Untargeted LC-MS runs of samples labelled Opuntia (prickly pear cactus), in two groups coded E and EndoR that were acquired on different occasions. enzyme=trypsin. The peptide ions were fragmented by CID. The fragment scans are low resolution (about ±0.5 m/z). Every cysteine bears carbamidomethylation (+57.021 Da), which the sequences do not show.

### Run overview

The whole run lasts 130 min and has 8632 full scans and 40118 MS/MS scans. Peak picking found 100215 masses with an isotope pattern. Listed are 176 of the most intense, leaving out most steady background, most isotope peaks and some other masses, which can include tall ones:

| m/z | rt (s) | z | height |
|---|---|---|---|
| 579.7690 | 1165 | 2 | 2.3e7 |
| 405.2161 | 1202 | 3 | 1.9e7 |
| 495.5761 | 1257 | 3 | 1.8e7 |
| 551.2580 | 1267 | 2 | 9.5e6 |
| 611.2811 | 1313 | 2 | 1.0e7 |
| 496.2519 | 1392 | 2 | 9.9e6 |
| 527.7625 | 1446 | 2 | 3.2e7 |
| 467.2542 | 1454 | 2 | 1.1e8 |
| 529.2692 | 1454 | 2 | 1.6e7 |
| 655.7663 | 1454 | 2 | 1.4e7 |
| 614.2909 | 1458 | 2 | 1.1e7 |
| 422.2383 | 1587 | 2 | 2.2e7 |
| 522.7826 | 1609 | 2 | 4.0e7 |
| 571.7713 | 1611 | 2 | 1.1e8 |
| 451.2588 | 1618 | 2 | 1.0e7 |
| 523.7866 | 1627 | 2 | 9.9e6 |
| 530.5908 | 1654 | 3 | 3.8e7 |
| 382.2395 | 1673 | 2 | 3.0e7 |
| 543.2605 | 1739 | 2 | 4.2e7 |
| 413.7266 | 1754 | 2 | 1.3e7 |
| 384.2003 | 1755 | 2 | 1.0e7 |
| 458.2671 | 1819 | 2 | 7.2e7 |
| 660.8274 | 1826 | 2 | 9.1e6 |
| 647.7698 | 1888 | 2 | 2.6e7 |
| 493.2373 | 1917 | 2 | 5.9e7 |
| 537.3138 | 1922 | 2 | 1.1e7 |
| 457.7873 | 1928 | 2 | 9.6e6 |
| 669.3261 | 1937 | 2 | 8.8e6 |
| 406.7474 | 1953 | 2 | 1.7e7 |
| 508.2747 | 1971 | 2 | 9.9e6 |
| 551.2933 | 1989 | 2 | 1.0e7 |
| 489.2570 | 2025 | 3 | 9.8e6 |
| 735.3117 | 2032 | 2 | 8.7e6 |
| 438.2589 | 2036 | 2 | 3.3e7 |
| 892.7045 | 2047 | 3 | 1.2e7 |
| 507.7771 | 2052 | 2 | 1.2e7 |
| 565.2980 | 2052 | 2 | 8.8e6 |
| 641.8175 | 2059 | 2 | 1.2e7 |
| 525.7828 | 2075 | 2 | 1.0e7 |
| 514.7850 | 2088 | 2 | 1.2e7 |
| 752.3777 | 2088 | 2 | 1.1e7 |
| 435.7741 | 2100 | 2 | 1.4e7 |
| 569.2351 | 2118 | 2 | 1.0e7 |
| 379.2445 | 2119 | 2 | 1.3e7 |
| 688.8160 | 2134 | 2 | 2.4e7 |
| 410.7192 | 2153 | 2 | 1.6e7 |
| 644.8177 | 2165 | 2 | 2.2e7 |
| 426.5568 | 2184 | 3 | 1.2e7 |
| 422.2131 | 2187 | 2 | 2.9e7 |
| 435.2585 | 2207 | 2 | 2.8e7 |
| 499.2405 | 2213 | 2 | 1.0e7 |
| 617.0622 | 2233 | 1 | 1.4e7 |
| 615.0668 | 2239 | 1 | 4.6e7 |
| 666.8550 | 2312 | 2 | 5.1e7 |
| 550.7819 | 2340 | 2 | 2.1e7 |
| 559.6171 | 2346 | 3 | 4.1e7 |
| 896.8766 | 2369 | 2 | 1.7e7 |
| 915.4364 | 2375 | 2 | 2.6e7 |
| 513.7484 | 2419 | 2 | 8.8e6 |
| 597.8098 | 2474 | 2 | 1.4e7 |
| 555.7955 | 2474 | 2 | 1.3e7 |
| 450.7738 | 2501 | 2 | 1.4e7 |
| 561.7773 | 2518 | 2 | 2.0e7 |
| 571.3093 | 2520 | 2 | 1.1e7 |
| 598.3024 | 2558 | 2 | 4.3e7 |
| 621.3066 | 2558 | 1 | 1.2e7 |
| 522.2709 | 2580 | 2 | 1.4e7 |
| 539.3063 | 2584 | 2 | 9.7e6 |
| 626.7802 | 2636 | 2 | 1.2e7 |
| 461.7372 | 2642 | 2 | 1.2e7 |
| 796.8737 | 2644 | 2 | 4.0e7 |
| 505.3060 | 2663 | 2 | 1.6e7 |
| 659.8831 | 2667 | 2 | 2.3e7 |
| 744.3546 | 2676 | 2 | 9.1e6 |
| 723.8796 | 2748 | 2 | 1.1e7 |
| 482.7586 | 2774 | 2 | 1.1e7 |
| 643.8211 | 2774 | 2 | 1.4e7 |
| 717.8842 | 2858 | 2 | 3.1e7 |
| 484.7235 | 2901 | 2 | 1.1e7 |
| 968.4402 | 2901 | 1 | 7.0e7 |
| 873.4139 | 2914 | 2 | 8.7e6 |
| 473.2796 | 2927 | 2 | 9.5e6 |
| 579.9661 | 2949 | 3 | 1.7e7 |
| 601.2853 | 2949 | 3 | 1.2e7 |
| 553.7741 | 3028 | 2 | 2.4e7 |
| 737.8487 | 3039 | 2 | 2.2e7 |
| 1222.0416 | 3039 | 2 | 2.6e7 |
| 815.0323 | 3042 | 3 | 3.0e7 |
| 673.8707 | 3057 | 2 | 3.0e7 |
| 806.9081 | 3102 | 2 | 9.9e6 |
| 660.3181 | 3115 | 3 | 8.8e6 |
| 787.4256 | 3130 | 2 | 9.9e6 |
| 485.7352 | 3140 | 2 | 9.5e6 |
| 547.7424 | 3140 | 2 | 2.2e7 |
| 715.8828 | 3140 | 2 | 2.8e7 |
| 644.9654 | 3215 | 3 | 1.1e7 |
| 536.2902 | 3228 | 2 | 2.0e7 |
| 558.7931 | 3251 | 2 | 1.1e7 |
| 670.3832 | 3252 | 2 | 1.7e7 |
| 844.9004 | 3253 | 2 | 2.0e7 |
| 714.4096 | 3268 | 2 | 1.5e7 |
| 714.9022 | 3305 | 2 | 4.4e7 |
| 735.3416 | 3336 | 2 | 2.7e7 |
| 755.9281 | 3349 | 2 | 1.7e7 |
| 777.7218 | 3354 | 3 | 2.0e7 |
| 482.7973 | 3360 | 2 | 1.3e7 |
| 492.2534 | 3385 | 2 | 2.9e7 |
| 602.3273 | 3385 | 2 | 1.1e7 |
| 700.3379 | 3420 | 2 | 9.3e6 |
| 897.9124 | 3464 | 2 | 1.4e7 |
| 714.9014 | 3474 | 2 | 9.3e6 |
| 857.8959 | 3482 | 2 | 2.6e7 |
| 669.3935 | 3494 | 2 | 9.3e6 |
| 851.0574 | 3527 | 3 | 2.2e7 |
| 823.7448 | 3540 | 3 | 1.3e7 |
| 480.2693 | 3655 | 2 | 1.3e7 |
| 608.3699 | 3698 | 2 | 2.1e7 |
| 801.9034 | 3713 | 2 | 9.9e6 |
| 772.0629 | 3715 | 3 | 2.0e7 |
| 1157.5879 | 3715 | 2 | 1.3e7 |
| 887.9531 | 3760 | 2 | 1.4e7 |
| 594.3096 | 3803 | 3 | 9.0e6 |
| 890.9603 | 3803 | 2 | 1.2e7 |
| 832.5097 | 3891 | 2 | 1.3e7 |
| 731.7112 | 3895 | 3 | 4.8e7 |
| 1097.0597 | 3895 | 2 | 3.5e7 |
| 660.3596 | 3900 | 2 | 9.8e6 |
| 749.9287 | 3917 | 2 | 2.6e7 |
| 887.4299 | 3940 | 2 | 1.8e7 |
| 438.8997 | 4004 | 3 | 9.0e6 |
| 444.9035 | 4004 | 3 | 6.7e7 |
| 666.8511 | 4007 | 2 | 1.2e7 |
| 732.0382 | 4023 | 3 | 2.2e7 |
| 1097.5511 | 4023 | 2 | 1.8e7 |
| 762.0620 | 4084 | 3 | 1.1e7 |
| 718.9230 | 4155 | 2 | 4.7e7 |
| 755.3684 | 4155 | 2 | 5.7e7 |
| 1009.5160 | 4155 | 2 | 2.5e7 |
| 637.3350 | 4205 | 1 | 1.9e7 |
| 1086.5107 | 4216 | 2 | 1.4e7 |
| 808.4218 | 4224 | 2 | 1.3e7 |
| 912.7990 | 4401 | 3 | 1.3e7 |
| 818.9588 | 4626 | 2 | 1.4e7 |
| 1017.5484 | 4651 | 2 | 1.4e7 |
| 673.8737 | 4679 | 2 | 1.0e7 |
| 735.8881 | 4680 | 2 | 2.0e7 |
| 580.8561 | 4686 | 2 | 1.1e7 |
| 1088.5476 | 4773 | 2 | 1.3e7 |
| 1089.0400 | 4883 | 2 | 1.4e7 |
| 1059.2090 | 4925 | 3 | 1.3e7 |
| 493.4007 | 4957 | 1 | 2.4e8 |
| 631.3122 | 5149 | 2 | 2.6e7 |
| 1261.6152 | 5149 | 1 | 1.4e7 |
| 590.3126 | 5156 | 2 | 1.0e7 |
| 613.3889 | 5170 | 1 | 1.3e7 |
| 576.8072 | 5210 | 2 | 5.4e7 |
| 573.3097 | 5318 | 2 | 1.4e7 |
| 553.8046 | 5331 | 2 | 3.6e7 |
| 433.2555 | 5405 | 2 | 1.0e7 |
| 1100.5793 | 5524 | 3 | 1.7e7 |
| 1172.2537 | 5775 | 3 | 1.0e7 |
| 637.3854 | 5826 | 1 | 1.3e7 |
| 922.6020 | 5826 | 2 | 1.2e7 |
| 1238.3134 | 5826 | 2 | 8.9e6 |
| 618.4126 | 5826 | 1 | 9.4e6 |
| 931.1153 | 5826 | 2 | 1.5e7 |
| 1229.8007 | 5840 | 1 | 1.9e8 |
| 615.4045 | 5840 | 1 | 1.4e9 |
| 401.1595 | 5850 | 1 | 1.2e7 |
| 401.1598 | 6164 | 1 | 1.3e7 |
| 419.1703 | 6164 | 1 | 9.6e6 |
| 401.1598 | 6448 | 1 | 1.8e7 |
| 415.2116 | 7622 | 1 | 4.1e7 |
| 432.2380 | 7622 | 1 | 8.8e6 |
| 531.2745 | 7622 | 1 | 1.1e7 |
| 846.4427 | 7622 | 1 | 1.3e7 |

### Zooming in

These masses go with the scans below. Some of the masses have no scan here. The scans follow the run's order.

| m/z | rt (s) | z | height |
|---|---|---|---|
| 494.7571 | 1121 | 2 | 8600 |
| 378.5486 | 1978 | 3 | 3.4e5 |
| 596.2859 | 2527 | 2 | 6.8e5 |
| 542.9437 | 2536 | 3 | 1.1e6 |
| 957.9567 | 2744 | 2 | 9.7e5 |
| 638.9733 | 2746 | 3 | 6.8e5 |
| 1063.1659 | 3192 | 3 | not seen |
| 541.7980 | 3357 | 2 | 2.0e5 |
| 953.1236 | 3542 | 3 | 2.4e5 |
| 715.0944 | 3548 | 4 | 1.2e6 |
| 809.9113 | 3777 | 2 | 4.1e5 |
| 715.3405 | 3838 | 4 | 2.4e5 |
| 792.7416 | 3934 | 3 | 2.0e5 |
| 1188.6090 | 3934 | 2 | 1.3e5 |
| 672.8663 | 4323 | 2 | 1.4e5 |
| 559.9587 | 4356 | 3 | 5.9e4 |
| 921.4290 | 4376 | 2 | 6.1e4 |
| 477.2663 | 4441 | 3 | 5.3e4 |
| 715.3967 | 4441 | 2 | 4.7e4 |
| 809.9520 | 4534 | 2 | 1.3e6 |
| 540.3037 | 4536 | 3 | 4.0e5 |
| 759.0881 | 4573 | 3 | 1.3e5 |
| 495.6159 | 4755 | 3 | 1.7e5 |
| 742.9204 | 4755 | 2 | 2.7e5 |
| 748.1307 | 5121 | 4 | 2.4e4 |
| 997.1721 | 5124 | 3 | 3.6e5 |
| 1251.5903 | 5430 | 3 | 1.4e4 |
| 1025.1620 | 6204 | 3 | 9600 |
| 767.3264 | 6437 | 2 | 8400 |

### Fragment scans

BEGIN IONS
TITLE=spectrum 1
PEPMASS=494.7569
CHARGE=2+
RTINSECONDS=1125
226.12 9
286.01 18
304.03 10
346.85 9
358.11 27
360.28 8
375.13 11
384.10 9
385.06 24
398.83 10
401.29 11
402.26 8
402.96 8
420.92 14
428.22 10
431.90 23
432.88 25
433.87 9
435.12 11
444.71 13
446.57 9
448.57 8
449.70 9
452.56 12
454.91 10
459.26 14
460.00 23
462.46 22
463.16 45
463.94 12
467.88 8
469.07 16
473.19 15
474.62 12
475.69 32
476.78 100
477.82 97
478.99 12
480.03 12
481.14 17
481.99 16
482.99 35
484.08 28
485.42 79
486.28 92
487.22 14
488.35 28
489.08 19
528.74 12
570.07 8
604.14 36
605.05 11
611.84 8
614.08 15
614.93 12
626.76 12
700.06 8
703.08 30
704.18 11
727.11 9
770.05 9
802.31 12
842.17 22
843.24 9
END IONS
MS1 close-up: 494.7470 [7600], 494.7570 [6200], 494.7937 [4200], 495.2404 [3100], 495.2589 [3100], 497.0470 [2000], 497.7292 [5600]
What each peak is:
- 304.03: y2
- 375.13: y3
- 604.14: y5
- 703.08: y6
- 802.31: y7
- 286.01: b3
- 385.06: b4
- 614.08: b6
- 467.88: b5-H2O
- 485.42: parent-H2O 2+
- 605.05: y5 iso1
- 704.18: y6 iso1
Assignment: GEVVTQAER - 0.98

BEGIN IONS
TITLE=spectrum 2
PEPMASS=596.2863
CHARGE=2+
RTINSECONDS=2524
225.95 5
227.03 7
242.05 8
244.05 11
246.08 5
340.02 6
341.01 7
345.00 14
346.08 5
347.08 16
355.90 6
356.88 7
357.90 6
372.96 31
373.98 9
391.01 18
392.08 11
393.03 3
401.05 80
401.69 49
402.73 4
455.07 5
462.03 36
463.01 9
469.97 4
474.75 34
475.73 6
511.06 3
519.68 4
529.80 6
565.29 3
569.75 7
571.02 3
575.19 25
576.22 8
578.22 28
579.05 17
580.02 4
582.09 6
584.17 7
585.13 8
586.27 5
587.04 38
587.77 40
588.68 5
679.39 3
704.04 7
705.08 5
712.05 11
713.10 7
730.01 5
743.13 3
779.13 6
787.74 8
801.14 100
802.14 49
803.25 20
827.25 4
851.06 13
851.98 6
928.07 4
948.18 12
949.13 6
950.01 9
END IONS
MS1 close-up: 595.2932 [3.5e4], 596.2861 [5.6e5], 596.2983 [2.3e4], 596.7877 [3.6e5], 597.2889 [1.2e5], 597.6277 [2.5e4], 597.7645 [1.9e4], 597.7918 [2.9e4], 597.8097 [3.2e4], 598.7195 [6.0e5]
What each peak is:
- 246.08: y2
- 347.08: y3
- 462.03: y4
- 575.19: y5
- 801.14: y7
- 401.05: y7 2+
- 948.18: y8
- 474.75: y8 2+
- 244.05: b2
- 391.01: b3
- 225.95: b2-H2O
- 227.03: b2-NH3
- 372.96: b3-H2O
- 469.97: b4-H2O
- 712.05: b6-H2O
- 827.25: b7-H2O
- 587.04: parent-H2O 2+
- 463.01: y4 iso1
- 576.22: y5 iso1
- 802.14: y7 iso1
- 949.13: y8 iso1
Assignment: ENFPELDTAR - 0.99

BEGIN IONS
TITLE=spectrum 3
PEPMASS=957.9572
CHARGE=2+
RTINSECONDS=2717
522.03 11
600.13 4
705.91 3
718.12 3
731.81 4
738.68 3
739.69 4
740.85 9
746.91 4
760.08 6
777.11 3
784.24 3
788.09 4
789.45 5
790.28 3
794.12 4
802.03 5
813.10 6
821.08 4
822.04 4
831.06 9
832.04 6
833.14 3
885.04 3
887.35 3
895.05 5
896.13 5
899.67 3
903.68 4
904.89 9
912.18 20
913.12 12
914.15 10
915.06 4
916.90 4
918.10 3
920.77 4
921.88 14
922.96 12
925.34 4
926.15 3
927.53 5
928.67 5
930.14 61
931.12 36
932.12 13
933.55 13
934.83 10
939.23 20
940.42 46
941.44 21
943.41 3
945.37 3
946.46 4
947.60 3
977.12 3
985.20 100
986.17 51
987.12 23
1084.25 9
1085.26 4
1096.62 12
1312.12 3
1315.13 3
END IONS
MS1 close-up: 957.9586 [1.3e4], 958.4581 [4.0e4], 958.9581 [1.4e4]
What each peak is:
- 600.13: y5
- 760.08: y6
- 985.20: y8
- 1084.25: y9
- 718.12: b7
- 831.06: b8
- 930.14: b9
- 813.10: b8-H2O
- 912.18: b9-H2O
- 832.04: b8 iso1
- 931.12: b9 iso1
- 986.17: y8 iso1
- 1085.26: y9 iso1
Assignment: AAQCTADLVPQCPDQLK - 0.85

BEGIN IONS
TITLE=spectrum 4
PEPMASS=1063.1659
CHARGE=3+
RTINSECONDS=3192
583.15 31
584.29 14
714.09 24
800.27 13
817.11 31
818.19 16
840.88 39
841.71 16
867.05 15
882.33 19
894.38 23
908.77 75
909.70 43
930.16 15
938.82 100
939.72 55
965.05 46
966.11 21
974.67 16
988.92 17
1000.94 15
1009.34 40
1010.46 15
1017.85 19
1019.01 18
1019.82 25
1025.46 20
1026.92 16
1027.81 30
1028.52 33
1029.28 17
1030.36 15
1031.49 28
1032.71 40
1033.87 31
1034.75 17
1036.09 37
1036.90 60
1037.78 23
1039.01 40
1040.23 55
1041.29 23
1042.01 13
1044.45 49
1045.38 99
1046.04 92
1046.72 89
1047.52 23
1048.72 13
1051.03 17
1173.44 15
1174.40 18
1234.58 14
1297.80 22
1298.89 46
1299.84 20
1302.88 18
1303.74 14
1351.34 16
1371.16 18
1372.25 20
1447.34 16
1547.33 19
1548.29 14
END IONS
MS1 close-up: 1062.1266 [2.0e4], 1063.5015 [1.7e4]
What each peak is:
- 583.15: y5
- 817.11: y17 2+
- 908.77: y19 2+
- 1009.34: y21 2+
- 1044.45: y22 2+
- 1351.34: y29 2+
- 1051.03: b23 2+
- 1025.46: b11-H2O
- 1042.01: b23-H2O 2+
- 1174.40: y12 or y25 2+
- 1302.88: y28 2+ or b29 2+
Assignment: ASEQAPASVDSGASLPSANSDASSGASAMPTPIR - 0.90

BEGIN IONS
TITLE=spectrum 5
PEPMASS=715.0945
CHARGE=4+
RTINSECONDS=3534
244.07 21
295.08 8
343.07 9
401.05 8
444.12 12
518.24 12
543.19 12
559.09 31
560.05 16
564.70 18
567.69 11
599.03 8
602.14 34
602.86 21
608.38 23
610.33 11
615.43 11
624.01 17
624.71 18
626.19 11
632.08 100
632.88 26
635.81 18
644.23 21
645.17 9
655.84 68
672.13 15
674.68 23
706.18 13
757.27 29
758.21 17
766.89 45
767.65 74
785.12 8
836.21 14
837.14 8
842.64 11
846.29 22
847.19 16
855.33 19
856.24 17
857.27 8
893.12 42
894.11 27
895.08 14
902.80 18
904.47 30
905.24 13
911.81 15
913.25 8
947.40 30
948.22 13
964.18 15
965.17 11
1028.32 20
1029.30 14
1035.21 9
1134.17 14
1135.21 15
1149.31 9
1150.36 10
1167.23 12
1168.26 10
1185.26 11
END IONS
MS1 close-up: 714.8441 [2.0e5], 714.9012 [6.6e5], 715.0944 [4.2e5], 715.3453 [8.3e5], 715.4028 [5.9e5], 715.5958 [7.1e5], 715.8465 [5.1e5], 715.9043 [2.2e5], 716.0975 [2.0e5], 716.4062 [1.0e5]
What each peak is:
- 559.09: y4
- 836.21: y6
- 893.12: y7
- 911.81: b17 2+
- 947.40: b18 2+
- 632.08: b18 3+
- 655.84: b19 3+
- 1150.36: b22 2+
- 855.33: b16 2+ or b9-H2O
- 837.14: y6 iso1
- 894.11: y7 iso1
Assignment: VGGLNHSHATQDLYESIAAGNYPEWK - 0.90

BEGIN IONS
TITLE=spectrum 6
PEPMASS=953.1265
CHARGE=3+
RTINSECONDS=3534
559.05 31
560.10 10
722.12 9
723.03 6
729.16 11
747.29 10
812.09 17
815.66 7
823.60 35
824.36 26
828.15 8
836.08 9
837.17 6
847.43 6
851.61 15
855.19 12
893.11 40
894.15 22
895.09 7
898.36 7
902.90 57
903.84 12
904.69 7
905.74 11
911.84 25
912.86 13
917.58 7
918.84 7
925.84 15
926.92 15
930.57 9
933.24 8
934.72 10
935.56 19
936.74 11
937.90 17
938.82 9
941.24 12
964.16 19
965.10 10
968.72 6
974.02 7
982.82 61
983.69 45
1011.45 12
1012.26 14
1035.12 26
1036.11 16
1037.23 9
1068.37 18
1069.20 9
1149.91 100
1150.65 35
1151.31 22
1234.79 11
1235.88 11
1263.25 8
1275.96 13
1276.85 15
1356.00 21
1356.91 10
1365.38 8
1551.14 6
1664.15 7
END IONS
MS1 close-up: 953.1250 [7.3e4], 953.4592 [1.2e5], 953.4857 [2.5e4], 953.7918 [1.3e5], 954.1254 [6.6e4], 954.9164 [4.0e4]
Same neutral mass as scan 5, at another charge and at about the same time. Shared peaks include scan 5's b17 2+, b22 2+, y4, y6 and y7.
What each peak is:
- 559.05: y4
- 722.12: y5
- 836.08: y6
- 893.11: y7
- 964.16: y8
- 1035.12: y9
- 747.29: b14 2+
- 911.84: b17 2+
- 982.82: b19 2+
- 1011.45: b20 2+
- 1068.37: b21 2+
- 1149.91: b22 2+
- 1263.25: b24 2+
- 1356.00: b25 2+
- 933.24: y16-H2O 2+
- 902.90: b17-H2O 2+
- 855.19: b16 2+ or b9-H2O
- 894.15: y7 iso1
- 965.10: y8 iso1
- 1036.11: y9 iso1
Assignment: VGGLNHSHATQDLYESIAAGNYPEWK - 0.90

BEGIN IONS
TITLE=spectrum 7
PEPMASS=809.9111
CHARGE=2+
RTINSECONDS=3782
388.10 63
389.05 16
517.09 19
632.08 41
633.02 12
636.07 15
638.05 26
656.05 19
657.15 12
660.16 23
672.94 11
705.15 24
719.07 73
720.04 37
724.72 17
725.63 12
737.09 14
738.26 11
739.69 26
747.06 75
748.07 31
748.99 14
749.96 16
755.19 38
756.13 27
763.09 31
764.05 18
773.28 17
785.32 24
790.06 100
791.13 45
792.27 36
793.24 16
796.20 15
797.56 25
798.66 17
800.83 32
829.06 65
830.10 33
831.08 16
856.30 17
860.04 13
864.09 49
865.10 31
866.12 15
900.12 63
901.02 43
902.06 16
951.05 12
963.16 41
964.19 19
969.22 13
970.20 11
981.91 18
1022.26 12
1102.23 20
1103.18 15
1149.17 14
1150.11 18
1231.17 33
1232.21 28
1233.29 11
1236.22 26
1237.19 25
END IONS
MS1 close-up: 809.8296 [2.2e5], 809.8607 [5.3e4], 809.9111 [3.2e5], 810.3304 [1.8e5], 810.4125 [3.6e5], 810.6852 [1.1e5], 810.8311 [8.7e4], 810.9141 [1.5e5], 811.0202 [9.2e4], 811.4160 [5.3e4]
What each peak is:
- 388.10: y4
- 517.09: y5
- 632.08: y6
- 763.09: y7
- 864.09: y8
- 963.16: y9
- 1149.17: y10
- 1236.22: y11
- 724.72: y13 2+
- 656.05: b6
- 755.19: b7
- 856.30: b8
- 1102.23: b10
- 638.05: b6-H2O
- 969.22: b9-H2O
- 800.83: parent-H2O 2+
- 389.05: y4 iso1
- 633.02: y6 iso1
- 764.05: y7 iso1
- 865.10: y8 iso1
- 964.19: y9 iso1
- 1103.18: b10 iso1
- 1237.19: y11 iso1
Assignment: AVIVSWVTMDEPGSK - 0.99

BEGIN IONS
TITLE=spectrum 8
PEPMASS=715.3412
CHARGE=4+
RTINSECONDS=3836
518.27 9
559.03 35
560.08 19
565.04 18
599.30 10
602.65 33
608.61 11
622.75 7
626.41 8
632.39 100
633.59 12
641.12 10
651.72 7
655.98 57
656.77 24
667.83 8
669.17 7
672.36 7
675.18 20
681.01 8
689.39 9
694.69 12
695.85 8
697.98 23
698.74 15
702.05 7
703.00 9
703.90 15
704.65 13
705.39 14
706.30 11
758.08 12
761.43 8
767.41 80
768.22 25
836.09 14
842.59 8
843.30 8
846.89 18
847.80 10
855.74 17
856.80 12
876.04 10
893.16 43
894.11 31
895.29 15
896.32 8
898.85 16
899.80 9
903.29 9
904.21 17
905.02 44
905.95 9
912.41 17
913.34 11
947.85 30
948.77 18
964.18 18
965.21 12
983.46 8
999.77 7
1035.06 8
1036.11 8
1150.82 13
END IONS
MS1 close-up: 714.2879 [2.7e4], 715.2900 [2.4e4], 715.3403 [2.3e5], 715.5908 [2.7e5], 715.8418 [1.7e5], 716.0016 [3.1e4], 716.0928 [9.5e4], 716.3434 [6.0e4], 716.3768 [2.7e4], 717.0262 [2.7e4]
Against scan 6, the neutral mass is about 0.98 Da heavier. Recurring here: scan 6's y4, y6, y7 and y8.
What each peak is:
- 559.03: y4
- 836.09: y6
- 893.16: y7
- 964.18: y8
- 518.27: y9 2+
- 855.74: b16 2+
- 912.41: b17 2+
- 947.85: b18 2+
- 632.39: b18 3+
- 983.46: b19 2+
- 655.98: b19 3+
- 767.41: b22 3+
- 905.02: b25 3+
- 894.11: y7 iso1
- 965.21: y8 iso1
Assignment: VGGLN(deam)HSHATQDLYESIAAGNYPEWK - 0.60 or VGGLNHSHATQ(deam)DLYESIAAGNYPEWK - 0.20
The fragments leave the site open.

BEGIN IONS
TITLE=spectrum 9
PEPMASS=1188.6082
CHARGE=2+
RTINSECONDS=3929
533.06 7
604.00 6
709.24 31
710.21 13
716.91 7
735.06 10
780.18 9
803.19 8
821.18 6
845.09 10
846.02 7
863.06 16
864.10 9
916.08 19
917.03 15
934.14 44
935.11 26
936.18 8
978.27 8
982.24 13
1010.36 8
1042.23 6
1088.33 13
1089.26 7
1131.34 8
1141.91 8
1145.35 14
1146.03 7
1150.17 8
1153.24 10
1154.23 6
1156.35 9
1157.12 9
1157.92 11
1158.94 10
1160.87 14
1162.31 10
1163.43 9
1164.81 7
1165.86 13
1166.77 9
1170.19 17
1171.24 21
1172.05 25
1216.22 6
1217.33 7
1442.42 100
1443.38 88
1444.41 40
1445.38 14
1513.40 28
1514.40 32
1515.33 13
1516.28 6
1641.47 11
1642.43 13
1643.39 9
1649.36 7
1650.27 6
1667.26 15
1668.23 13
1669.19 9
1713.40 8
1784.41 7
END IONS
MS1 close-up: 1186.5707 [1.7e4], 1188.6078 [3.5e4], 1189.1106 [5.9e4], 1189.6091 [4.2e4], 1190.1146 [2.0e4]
What each peak is:
- 709.24: y7
- 780.18: y8
- 982.24: y10
- 1216.22: y12
- 1442.42: y14
- 1513.40: y15
- 1641.47: y16
- 821.18: y16 2+
- 978.27: y20 2+
- 1088.33: y22 2+
- 735.06: b8
- 863.06: b9
- 934.14: b10
- 1667.26: b17
- 716.91: b8-H2O
- 845.09: b9-H2O
- 916.08: b10-H2O
- 1649.36: b17-H2O
- 710.21: y7 iso1
- 864.10: b9 iso1
- 935.11: b10 iso1
- 1443.38: y14 iso1
- 1514.40: y15 iso1
- 1642.43: y16 iso1
- 1650.27: b17-H2O iso1
- 1668.23: b17 iso1
Assignment: ISGYGDAAQAPESFTTAPALAIPK - 0.90

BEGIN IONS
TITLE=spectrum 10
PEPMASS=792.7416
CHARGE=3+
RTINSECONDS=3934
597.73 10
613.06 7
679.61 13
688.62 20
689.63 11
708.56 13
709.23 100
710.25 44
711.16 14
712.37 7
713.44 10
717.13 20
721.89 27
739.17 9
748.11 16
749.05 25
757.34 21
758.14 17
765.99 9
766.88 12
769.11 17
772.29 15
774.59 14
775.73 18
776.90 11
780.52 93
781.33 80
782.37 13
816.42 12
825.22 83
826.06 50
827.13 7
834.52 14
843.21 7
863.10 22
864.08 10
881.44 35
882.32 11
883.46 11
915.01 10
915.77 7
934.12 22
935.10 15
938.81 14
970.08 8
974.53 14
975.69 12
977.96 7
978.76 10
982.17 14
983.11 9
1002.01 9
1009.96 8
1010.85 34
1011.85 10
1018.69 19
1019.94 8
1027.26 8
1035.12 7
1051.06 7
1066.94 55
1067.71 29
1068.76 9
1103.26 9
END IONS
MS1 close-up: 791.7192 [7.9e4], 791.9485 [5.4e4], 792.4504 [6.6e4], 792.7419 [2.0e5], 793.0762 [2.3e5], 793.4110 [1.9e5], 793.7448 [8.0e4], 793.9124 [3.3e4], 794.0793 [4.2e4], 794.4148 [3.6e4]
The same neutral mass as scan 9, in a different charge state and at about the same time. Shared peaks include that scan's b9, b10, y7 and y8.
What each peak is:
- 709.23: y7
- 780.52: y8
- 881.44: y9
- 721.89: y14 2+
- 757.34: y15 2+
- 863.10: b9
- 934.12: b10
- 1010.85: b21 2+
- 1066.94: b22 2+
- 1051.06: y21-H2O 2+
- 717.13: b8-H2O
- 825.22: b17-H2O 2+
- 710.25: y7 iso1
- 864.08: b9 iso1
- 882.32: y9 iso1
- 935.10: b10 iso1
Assignment: ISGYGDAAQAPESFTTAPALAIPK - 0.90

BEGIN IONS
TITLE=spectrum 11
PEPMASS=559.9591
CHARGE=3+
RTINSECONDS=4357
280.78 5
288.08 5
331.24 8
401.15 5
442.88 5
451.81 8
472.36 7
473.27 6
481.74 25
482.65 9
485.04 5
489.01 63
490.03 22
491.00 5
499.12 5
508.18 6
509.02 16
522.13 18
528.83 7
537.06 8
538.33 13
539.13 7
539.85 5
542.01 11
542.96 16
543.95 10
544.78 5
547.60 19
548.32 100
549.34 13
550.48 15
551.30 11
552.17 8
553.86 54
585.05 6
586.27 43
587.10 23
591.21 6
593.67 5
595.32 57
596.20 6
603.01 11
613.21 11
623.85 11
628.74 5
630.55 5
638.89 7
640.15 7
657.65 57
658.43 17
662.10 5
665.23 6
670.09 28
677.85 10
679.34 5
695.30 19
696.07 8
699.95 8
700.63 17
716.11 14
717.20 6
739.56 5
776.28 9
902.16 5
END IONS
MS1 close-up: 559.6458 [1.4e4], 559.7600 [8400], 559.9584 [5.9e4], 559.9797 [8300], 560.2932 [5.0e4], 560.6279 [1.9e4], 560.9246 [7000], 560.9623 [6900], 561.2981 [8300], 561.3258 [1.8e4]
What each peak is:
- 489.01: y4
- 776.28: y7
- 481.74: y8 2+
- 538.33: y9 2+
- 603.01: b5
- 716.11: b6
- 902.16: b7
- 451.81: b7 2+
- 509.02: b8 2+
- 595.32: b10 2+
- 623.85: b11 2+
- 542.01: y5-H2O
- 542.96: y5-NH3
- 585.05: b5-H2O
- 586.27: b10-H2O 2+
- 553.86: parent-H2O 3+
- 490.03: y4 iso1
- 717.20: b6 iso1
Assignment: LFTLQIWDTAGQER - 0.70 or IFTLQIWDTAGQER - 0.25
Mass alone cannot separate the I and L versions.

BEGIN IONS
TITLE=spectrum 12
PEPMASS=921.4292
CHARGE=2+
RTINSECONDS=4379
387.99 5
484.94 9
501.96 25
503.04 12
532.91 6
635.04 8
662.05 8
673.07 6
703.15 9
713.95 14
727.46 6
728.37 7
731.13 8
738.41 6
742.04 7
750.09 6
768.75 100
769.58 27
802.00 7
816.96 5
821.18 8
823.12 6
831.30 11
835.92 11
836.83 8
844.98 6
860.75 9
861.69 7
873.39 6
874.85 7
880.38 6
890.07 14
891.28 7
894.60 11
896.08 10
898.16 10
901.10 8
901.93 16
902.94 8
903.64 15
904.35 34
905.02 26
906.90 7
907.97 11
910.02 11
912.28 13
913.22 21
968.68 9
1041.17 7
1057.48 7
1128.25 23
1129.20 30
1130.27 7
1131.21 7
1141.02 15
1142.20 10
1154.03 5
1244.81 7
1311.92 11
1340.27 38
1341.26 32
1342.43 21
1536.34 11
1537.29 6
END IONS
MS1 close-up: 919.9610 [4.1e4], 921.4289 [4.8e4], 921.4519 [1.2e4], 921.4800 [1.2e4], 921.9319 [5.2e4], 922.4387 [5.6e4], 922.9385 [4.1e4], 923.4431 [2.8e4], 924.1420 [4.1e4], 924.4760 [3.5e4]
What each peak is:
- 635.04: y5
- 821.18: y6
- 1128.25: y9
- 1340.27: y11
- 727.46: y12 2+
- 387.99: b4
- 501.96: b5
- 713.95: b7
- 907.97: b9
- 1536.34: b14
- 484.94: b5-NH3
- 890.07: b9-H2O
- 912.28: parent-H2O 2+
- 503.04: b5 iso1
- 1341.26: y11 iso1
- 1537.29: b14 iso1
Assignment: DSNANPDPPIWSEIMR - 0.90

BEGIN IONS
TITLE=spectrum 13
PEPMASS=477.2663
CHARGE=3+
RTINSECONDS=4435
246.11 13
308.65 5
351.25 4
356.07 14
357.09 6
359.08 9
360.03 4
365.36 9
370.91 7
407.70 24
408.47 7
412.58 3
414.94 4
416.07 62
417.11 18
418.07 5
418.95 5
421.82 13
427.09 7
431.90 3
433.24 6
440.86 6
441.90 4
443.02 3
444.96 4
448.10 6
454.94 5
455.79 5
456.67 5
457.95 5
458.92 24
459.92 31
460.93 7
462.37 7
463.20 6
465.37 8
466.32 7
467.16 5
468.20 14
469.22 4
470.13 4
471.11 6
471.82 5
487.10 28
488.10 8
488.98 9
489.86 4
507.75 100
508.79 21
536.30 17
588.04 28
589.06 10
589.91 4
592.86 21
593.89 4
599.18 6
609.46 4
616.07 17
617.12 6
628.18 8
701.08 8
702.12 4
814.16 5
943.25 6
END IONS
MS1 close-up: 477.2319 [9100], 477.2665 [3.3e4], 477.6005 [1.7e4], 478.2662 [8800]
What each peak is:
- 246.11: y2
- 359.08: y3
- 416.07: y4
- 487.10: y5
- 616.07: y6
- 365.36: y7 2+
- 421.82: y8 2+
- 488.98: b5
- 588.04: b6
- 701.08: b7
- 814.16: b8
- 407.70: b8 2+
- 943.25: b9
- 507.75: b10 2+
- 536.30: b11 2+
- 592.86: b12 2+
- 628.18: b13 2+
- 470.13: y5-NH3
- 356.07: y7-H2O 2+
- 417.11: y4 iso1
- 488.10: y5 iso1
- 589.06: b6 iso1
- 617.12: y6 iso1
- 702.12: b7 iso1
Assignment: TNMAAVLLEAGLAR - 0.99

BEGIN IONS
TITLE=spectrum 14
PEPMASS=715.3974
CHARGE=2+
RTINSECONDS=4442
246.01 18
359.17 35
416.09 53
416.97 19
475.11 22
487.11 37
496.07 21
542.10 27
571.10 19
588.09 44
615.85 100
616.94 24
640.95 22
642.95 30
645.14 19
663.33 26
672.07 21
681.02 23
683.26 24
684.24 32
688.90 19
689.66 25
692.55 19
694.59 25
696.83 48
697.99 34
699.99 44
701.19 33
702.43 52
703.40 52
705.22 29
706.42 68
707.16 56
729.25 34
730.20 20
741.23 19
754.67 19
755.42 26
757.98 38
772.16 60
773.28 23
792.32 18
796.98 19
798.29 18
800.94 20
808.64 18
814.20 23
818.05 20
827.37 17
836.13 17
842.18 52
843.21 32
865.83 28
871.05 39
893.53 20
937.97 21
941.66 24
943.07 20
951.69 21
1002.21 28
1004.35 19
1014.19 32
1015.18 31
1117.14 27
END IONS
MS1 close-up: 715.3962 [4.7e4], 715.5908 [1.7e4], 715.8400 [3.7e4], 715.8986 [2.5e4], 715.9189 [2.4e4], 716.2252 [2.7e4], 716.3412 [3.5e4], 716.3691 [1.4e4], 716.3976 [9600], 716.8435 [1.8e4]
The same neutral mass as scan 13, in a different charge state and at about the same time. The peaks in common include scan 13's b6, b8, y2, y3, y4 and y5.
What each peak is:
- 246.01: y2
- 359.17: y3
- 416.09: y4
- 487.11: y5
- 729.25: y7
- 842.18: y8
- 588.09: b6
- 814.20: b8
- 571.10: b6-NH3
- 683.26: b7-H2O
- 706.42: parent-H2O 2+
- 416.97: y4 iso1
- 730.20: y7 iso1
- 843.21: y8 iso1
Assignment: TNMAAVLLEAGLAR - 0.99

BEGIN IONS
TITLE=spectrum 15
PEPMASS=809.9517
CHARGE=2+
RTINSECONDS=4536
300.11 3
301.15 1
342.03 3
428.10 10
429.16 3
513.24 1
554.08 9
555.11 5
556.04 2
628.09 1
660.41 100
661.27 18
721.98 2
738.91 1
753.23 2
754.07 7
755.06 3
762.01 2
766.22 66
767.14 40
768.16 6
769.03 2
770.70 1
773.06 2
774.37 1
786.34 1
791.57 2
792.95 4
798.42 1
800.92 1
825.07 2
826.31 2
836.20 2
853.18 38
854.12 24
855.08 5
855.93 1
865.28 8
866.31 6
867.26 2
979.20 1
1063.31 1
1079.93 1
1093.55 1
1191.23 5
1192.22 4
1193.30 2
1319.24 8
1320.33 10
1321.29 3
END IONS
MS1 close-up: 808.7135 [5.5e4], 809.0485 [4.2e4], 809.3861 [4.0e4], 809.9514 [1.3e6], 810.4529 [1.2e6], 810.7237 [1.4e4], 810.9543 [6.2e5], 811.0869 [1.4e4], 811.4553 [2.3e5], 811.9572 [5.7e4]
What each peak is:
- 428.10: y4
- 766.22: y7
- 865.28: y8
- 660.41: y12 2+
- 300.11: b2
- 754.07: b6
- 853.18: b7
- 1191.23: b10
- 429.16: y4 iso1
- 755.06: b6 iso1
- 767.14: y7 iso1
- 854.12: b7 iso1
- 1192.22: b10 iso1
Assignment: IWPEDLVPLQPVGR - 0.99

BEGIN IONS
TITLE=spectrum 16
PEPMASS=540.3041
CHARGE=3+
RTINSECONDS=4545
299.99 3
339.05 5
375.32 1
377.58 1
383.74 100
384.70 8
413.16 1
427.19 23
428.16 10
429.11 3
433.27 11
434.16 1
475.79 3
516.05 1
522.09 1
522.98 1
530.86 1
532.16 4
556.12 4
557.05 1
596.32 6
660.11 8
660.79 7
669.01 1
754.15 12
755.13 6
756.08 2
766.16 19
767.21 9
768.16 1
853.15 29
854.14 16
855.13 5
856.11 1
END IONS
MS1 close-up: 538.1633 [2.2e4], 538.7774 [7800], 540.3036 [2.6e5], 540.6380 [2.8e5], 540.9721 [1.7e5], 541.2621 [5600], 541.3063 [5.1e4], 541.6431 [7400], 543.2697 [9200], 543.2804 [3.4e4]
Same neutral mass as scan 15, at another charge and at about the same time. Recurring here: that scan's b2, b6, b7, y7 and y12 2+.
What each peak is:
- 556.12: y5
- 766.16: y7
- 383.74: y7 2+
- 433.27: y8 2+
- 660.11: y12 2+
- 299.99: b2
- 754.15: b6
- 853.15: b7
- 427.19: b7 2+
- 475.79: b8 2+
- 532.16: b9 2+
- 596.32: b10 2+
- 557.05: y5 iso1
- 755.13: b6 iso1
- 767.21: y7 iso1
- 854.14: b7 iso1
Assignment: IWPEDLVPLQPVGR - 0.90

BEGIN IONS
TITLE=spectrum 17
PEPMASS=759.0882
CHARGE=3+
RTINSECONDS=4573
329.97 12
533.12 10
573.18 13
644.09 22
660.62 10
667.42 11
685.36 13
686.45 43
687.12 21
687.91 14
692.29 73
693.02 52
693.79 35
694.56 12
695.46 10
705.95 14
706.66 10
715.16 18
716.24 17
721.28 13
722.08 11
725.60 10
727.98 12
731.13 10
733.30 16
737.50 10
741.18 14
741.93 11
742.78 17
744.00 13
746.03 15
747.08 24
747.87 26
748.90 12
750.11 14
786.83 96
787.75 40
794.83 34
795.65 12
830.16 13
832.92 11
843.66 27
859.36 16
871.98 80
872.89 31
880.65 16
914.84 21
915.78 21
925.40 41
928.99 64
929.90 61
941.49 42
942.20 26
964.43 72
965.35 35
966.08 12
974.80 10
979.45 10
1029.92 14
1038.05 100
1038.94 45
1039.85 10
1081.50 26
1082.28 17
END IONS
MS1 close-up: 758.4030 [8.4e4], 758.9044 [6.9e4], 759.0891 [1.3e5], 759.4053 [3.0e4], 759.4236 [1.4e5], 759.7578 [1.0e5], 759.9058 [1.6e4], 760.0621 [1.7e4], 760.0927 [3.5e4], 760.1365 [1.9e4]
What each peak is:
- 733.30: y6
- 786.83: y13 2+
- 843.66: y14 2+
- 871.98: y15 2+
- 928.99: y16 2+
- 964.43: y17 2+
- 1038.05: y18 2+
- 1081.50: y19 2+
- 533.12: b5
- 941.49: b17 2+
Assignment: LSFANGLWVDQTLPLKPTFK - 0.99

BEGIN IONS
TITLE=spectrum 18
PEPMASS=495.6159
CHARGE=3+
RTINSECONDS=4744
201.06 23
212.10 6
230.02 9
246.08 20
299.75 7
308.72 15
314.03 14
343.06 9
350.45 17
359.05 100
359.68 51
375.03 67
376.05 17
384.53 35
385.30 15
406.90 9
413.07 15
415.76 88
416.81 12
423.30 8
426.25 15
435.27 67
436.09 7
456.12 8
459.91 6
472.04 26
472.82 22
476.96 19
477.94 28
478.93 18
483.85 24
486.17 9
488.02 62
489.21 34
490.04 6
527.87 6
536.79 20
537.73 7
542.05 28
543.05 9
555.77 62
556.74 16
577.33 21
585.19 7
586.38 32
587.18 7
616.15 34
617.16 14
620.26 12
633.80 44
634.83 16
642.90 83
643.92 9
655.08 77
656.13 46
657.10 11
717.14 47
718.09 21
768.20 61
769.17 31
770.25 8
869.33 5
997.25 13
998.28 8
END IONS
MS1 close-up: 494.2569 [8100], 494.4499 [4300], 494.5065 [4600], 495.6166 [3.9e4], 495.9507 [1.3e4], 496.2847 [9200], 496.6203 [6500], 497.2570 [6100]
What each peak is:
- 246.08: y2
- 375.03: y3
- 488.02: y4
- 616.15: y5
- 717.14: y6
- 359.05: y6 2+
- 415.76: y7 2+
- 472.04: y8 2+
- 536.79: y9 2+
- 586.38: y10 2+
- 642.90: y11 2+
- 314.03: b3
- 413.07: b4
- 542.05: b5
- 655.08: b6
- 768.20: b7
- 384.53: b7 2+
- 869.33: b8
- 435.27: b8 2+
- 997.25: b9
- 555.77: b10 2+
- 620.26: b11 2+
- 426.25: b8-H2O 2+
- 376.05: y3 iso1
- 543.05: b5 iso1
- 617.16: y5 iso1
- 718.09: y6 iso1
- 769.17: b7 iso1
- 998.28: b9 iso1
Assignment: AEIVELITQLEAR - 0.99

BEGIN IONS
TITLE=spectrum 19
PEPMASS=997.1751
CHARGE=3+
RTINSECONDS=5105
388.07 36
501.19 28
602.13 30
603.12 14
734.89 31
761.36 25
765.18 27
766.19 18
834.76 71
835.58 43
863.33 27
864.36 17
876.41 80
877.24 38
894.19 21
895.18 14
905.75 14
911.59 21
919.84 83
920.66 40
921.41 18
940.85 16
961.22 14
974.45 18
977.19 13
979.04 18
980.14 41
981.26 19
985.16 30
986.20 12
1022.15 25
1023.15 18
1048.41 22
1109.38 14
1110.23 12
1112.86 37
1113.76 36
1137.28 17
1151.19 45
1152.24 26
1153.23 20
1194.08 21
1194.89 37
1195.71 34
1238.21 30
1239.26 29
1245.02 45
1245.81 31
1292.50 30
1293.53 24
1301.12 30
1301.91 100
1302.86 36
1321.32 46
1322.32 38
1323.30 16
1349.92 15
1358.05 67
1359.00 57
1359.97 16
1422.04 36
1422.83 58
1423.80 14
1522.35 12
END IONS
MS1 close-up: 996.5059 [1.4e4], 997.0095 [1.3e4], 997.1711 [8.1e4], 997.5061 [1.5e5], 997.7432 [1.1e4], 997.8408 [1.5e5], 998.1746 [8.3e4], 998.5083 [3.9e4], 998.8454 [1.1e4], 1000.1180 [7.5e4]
What each peak is:
- 388.07: y3
- 501.19: y4
- 602.13: y5
- 765.18: y6
- 894.19: y7
- 1022.15: y8
- 1151.19: y9
- 734.89: y12 2+
- 876.41: y14 2+
- 940.85: y15 2+
- 980.14: b9
- 1109.38: b10
- 1238.21: b11
- 761.36: b13 2+
- 834.76: b14 2+
- 863.33: b15 2+
- 919.84: b16 2+
- 1048.41: b18 2+
- 1112.86: b19 2+
- 1194.89: b20 2+
- 1245.02: b21 2+
- 1301.91: b22 2+
- 1358.05: b23 2+
- 1422.04: b24 2+
- 1292.50: b22-H2O 2+
- 1321.32: y11 or y22 2+
- 603.12: y5 iso1
- 895.18: y7 iso1
- 981.26: b9 iso1
- 1023.15: y8 iso1
- 1152.24: y9 iso1
- 1239.26: b11 iso1
Assignment: IFSHPDVLAEEPWFGIEQEYTLLQK - 0.99

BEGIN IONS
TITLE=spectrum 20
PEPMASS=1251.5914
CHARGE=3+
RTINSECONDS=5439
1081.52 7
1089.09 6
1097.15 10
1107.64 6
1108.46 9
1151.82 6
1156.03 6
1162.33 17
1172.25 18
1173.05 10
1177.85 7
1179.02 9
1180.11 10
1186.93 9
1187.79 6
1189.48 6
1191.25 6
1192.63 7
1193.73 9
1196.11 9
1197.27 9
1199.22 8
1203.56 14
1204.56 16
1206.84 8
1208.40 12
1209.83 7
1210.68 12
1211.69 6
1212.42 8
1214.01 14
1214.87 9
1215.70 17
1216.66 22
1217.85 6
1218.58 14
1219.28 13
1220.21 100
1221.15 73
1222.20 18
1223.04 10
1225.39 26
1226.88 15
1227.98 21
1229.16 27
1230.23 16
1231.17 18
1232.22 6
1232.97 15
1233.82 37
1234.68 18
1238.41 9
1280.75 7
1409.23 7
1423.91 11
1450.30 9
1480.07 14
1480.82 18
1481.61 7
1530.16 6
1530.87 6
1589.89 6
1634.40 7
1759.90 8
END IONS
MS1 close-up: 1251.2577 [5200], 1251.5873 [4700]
What each peak is:
- 1192.63: y11
- 1172.25: y21 2+
- 1423.91: y26 2+
- 1218.58: b11-H2O
Assignment: DM(ox)DSDLVLDTDGDPLEVGSEYYIHAAMLPQVIGR isolated at M+2 - 0.30

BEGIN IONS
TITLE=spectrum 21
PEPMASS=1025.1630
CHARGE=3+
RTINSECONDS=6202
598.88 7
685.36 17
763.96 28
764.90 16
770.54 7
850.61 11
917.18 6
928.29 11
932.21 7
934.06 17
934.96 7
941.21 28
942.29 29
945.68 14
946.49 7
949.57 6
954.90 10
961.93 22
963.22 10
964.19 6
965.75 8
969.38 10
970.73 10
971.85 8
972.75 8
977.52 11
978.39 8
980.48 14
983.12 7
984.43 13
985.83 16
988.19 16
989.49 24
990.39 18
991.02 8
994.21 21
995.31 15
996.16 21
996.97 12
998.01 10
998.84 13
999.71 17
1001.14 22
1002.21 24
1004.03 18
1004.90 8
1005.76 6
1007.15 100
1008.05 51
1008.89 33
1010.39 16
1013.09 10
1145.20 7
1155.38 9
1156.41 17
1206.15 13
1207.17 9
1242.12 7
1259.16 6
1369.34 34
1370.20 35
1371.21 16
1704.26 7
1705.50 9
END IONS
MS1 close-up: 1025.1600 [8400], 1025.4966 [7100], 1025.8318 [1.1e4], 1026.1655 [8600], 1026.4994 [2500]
What each peak is:
- 763.96: y7
- 934.06: y9
- 1259.16: y12
- 996.16: b11
- 1206.15: b13
- 1369.34: b14
- 965.75: b20 2+
- 1155.38: b24 2+
- 764.90: y7 iso1
- 934.96: y9 iso1
- 996.97: b11 iso1
- 1207.17: b13 iso1
Assignment: VAGGPLGEVTDPLYPGGSFDPLGLADDPEAF - 0.60

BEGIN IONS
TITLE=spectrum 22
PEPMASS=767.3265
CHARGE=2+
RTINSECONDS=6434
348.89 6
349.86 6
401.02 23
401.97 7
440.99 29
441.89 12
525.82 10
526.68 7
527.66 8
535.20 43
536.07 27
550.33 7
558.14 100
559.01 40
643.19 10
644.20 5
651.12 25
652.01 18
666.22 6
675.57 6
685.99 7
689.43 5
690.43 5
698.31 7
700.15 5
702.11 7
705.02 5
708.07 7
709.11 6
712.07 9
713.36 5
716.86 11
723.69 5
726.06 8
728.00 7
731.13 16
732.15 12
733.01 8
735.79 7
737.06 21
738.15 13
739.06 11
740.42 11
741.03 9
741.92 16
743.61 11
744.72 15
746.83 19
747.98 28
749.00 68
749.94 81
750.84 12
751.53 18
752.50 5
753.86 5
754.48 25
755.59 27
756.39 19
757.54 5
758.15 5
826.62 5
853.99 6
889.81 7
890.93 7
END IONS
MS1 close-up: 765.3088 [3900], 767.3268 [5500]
What each peak is: no assignments
Assignment: no confident match

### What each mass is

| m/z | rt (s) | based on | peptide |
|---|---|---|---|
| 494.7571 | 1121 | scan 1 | GEVVTQAER |
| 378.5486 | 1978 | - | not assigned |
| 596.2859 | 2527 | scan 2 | ENFPELDTAR |
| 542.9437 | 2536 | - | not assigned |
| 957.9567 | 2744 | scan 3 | AAQCTADLVPQCPDQLK |
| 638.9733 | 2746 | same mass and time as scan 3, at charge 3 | AAQCTADLVPQCPDQLK |
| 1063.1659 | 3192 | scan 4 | ASEQAPASVDSGASLPSANSDASSGASAMPTPIR |
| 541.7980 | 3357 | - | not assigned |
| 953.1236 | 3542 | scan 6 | VGGLNHSHATQDLYESIAAGNYPEWK |
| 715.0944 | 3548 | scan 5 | VGGLNHSHATQDLYESIAAGNYPEWK |
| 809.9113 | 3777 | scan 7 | AVIVSWVTMDEPGSK |
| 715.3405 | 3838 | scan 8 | VGGLN(deam)HSHATQDLYESIAAGNYPEWK (uncertain) |
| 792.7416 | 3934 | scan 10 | ISGYGDAAQAPESFTTAPALAIPK |
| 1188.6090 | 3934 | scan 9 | ISGYGDAAQAPESFTTAPALAIPK |
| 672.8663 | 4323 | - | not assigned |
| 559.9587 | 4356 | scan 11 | LFTLQIWDTAGQER (I or L uncertain) |
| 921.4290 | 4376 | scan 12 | DSNANPDPPIWSEIMR |
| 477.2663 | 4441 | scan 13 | TNMAAVLLEAGLAR |
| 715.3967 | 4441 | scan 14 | TNMAAVLLEAGLAR |
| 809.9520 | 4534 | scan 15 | IWPEDLVPLQPVGR |
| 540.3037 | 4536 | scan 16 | IWPEDLVPLQPVGR |
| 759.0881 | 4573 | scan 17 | LSFANGLWVDQTLPLKPTFK |
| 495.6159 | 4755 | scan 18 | AEIVELITQLEAR |
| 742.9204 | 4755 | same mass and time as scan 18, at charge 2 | AEIVELITQLEAR |
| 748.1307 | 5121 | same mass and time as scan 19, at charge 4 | IFSHPDVLAEEPWFGIEQEYTLLQK |
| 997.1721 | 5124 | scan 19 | IFSHPDVLAEEPWFGIEQEYTLLQK |
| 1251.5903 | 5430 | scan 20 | DM(ox)DSDLVLDTDGDPLEVGSEYYIHAAMLPQVIGR isolated at M+2 (only a guess) |
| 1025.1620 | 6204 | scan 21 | VAGGPLGEVTDPLYPGGSFDPLGLADDPEAF (uncertain) |
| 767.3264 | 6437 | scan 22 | not assigned |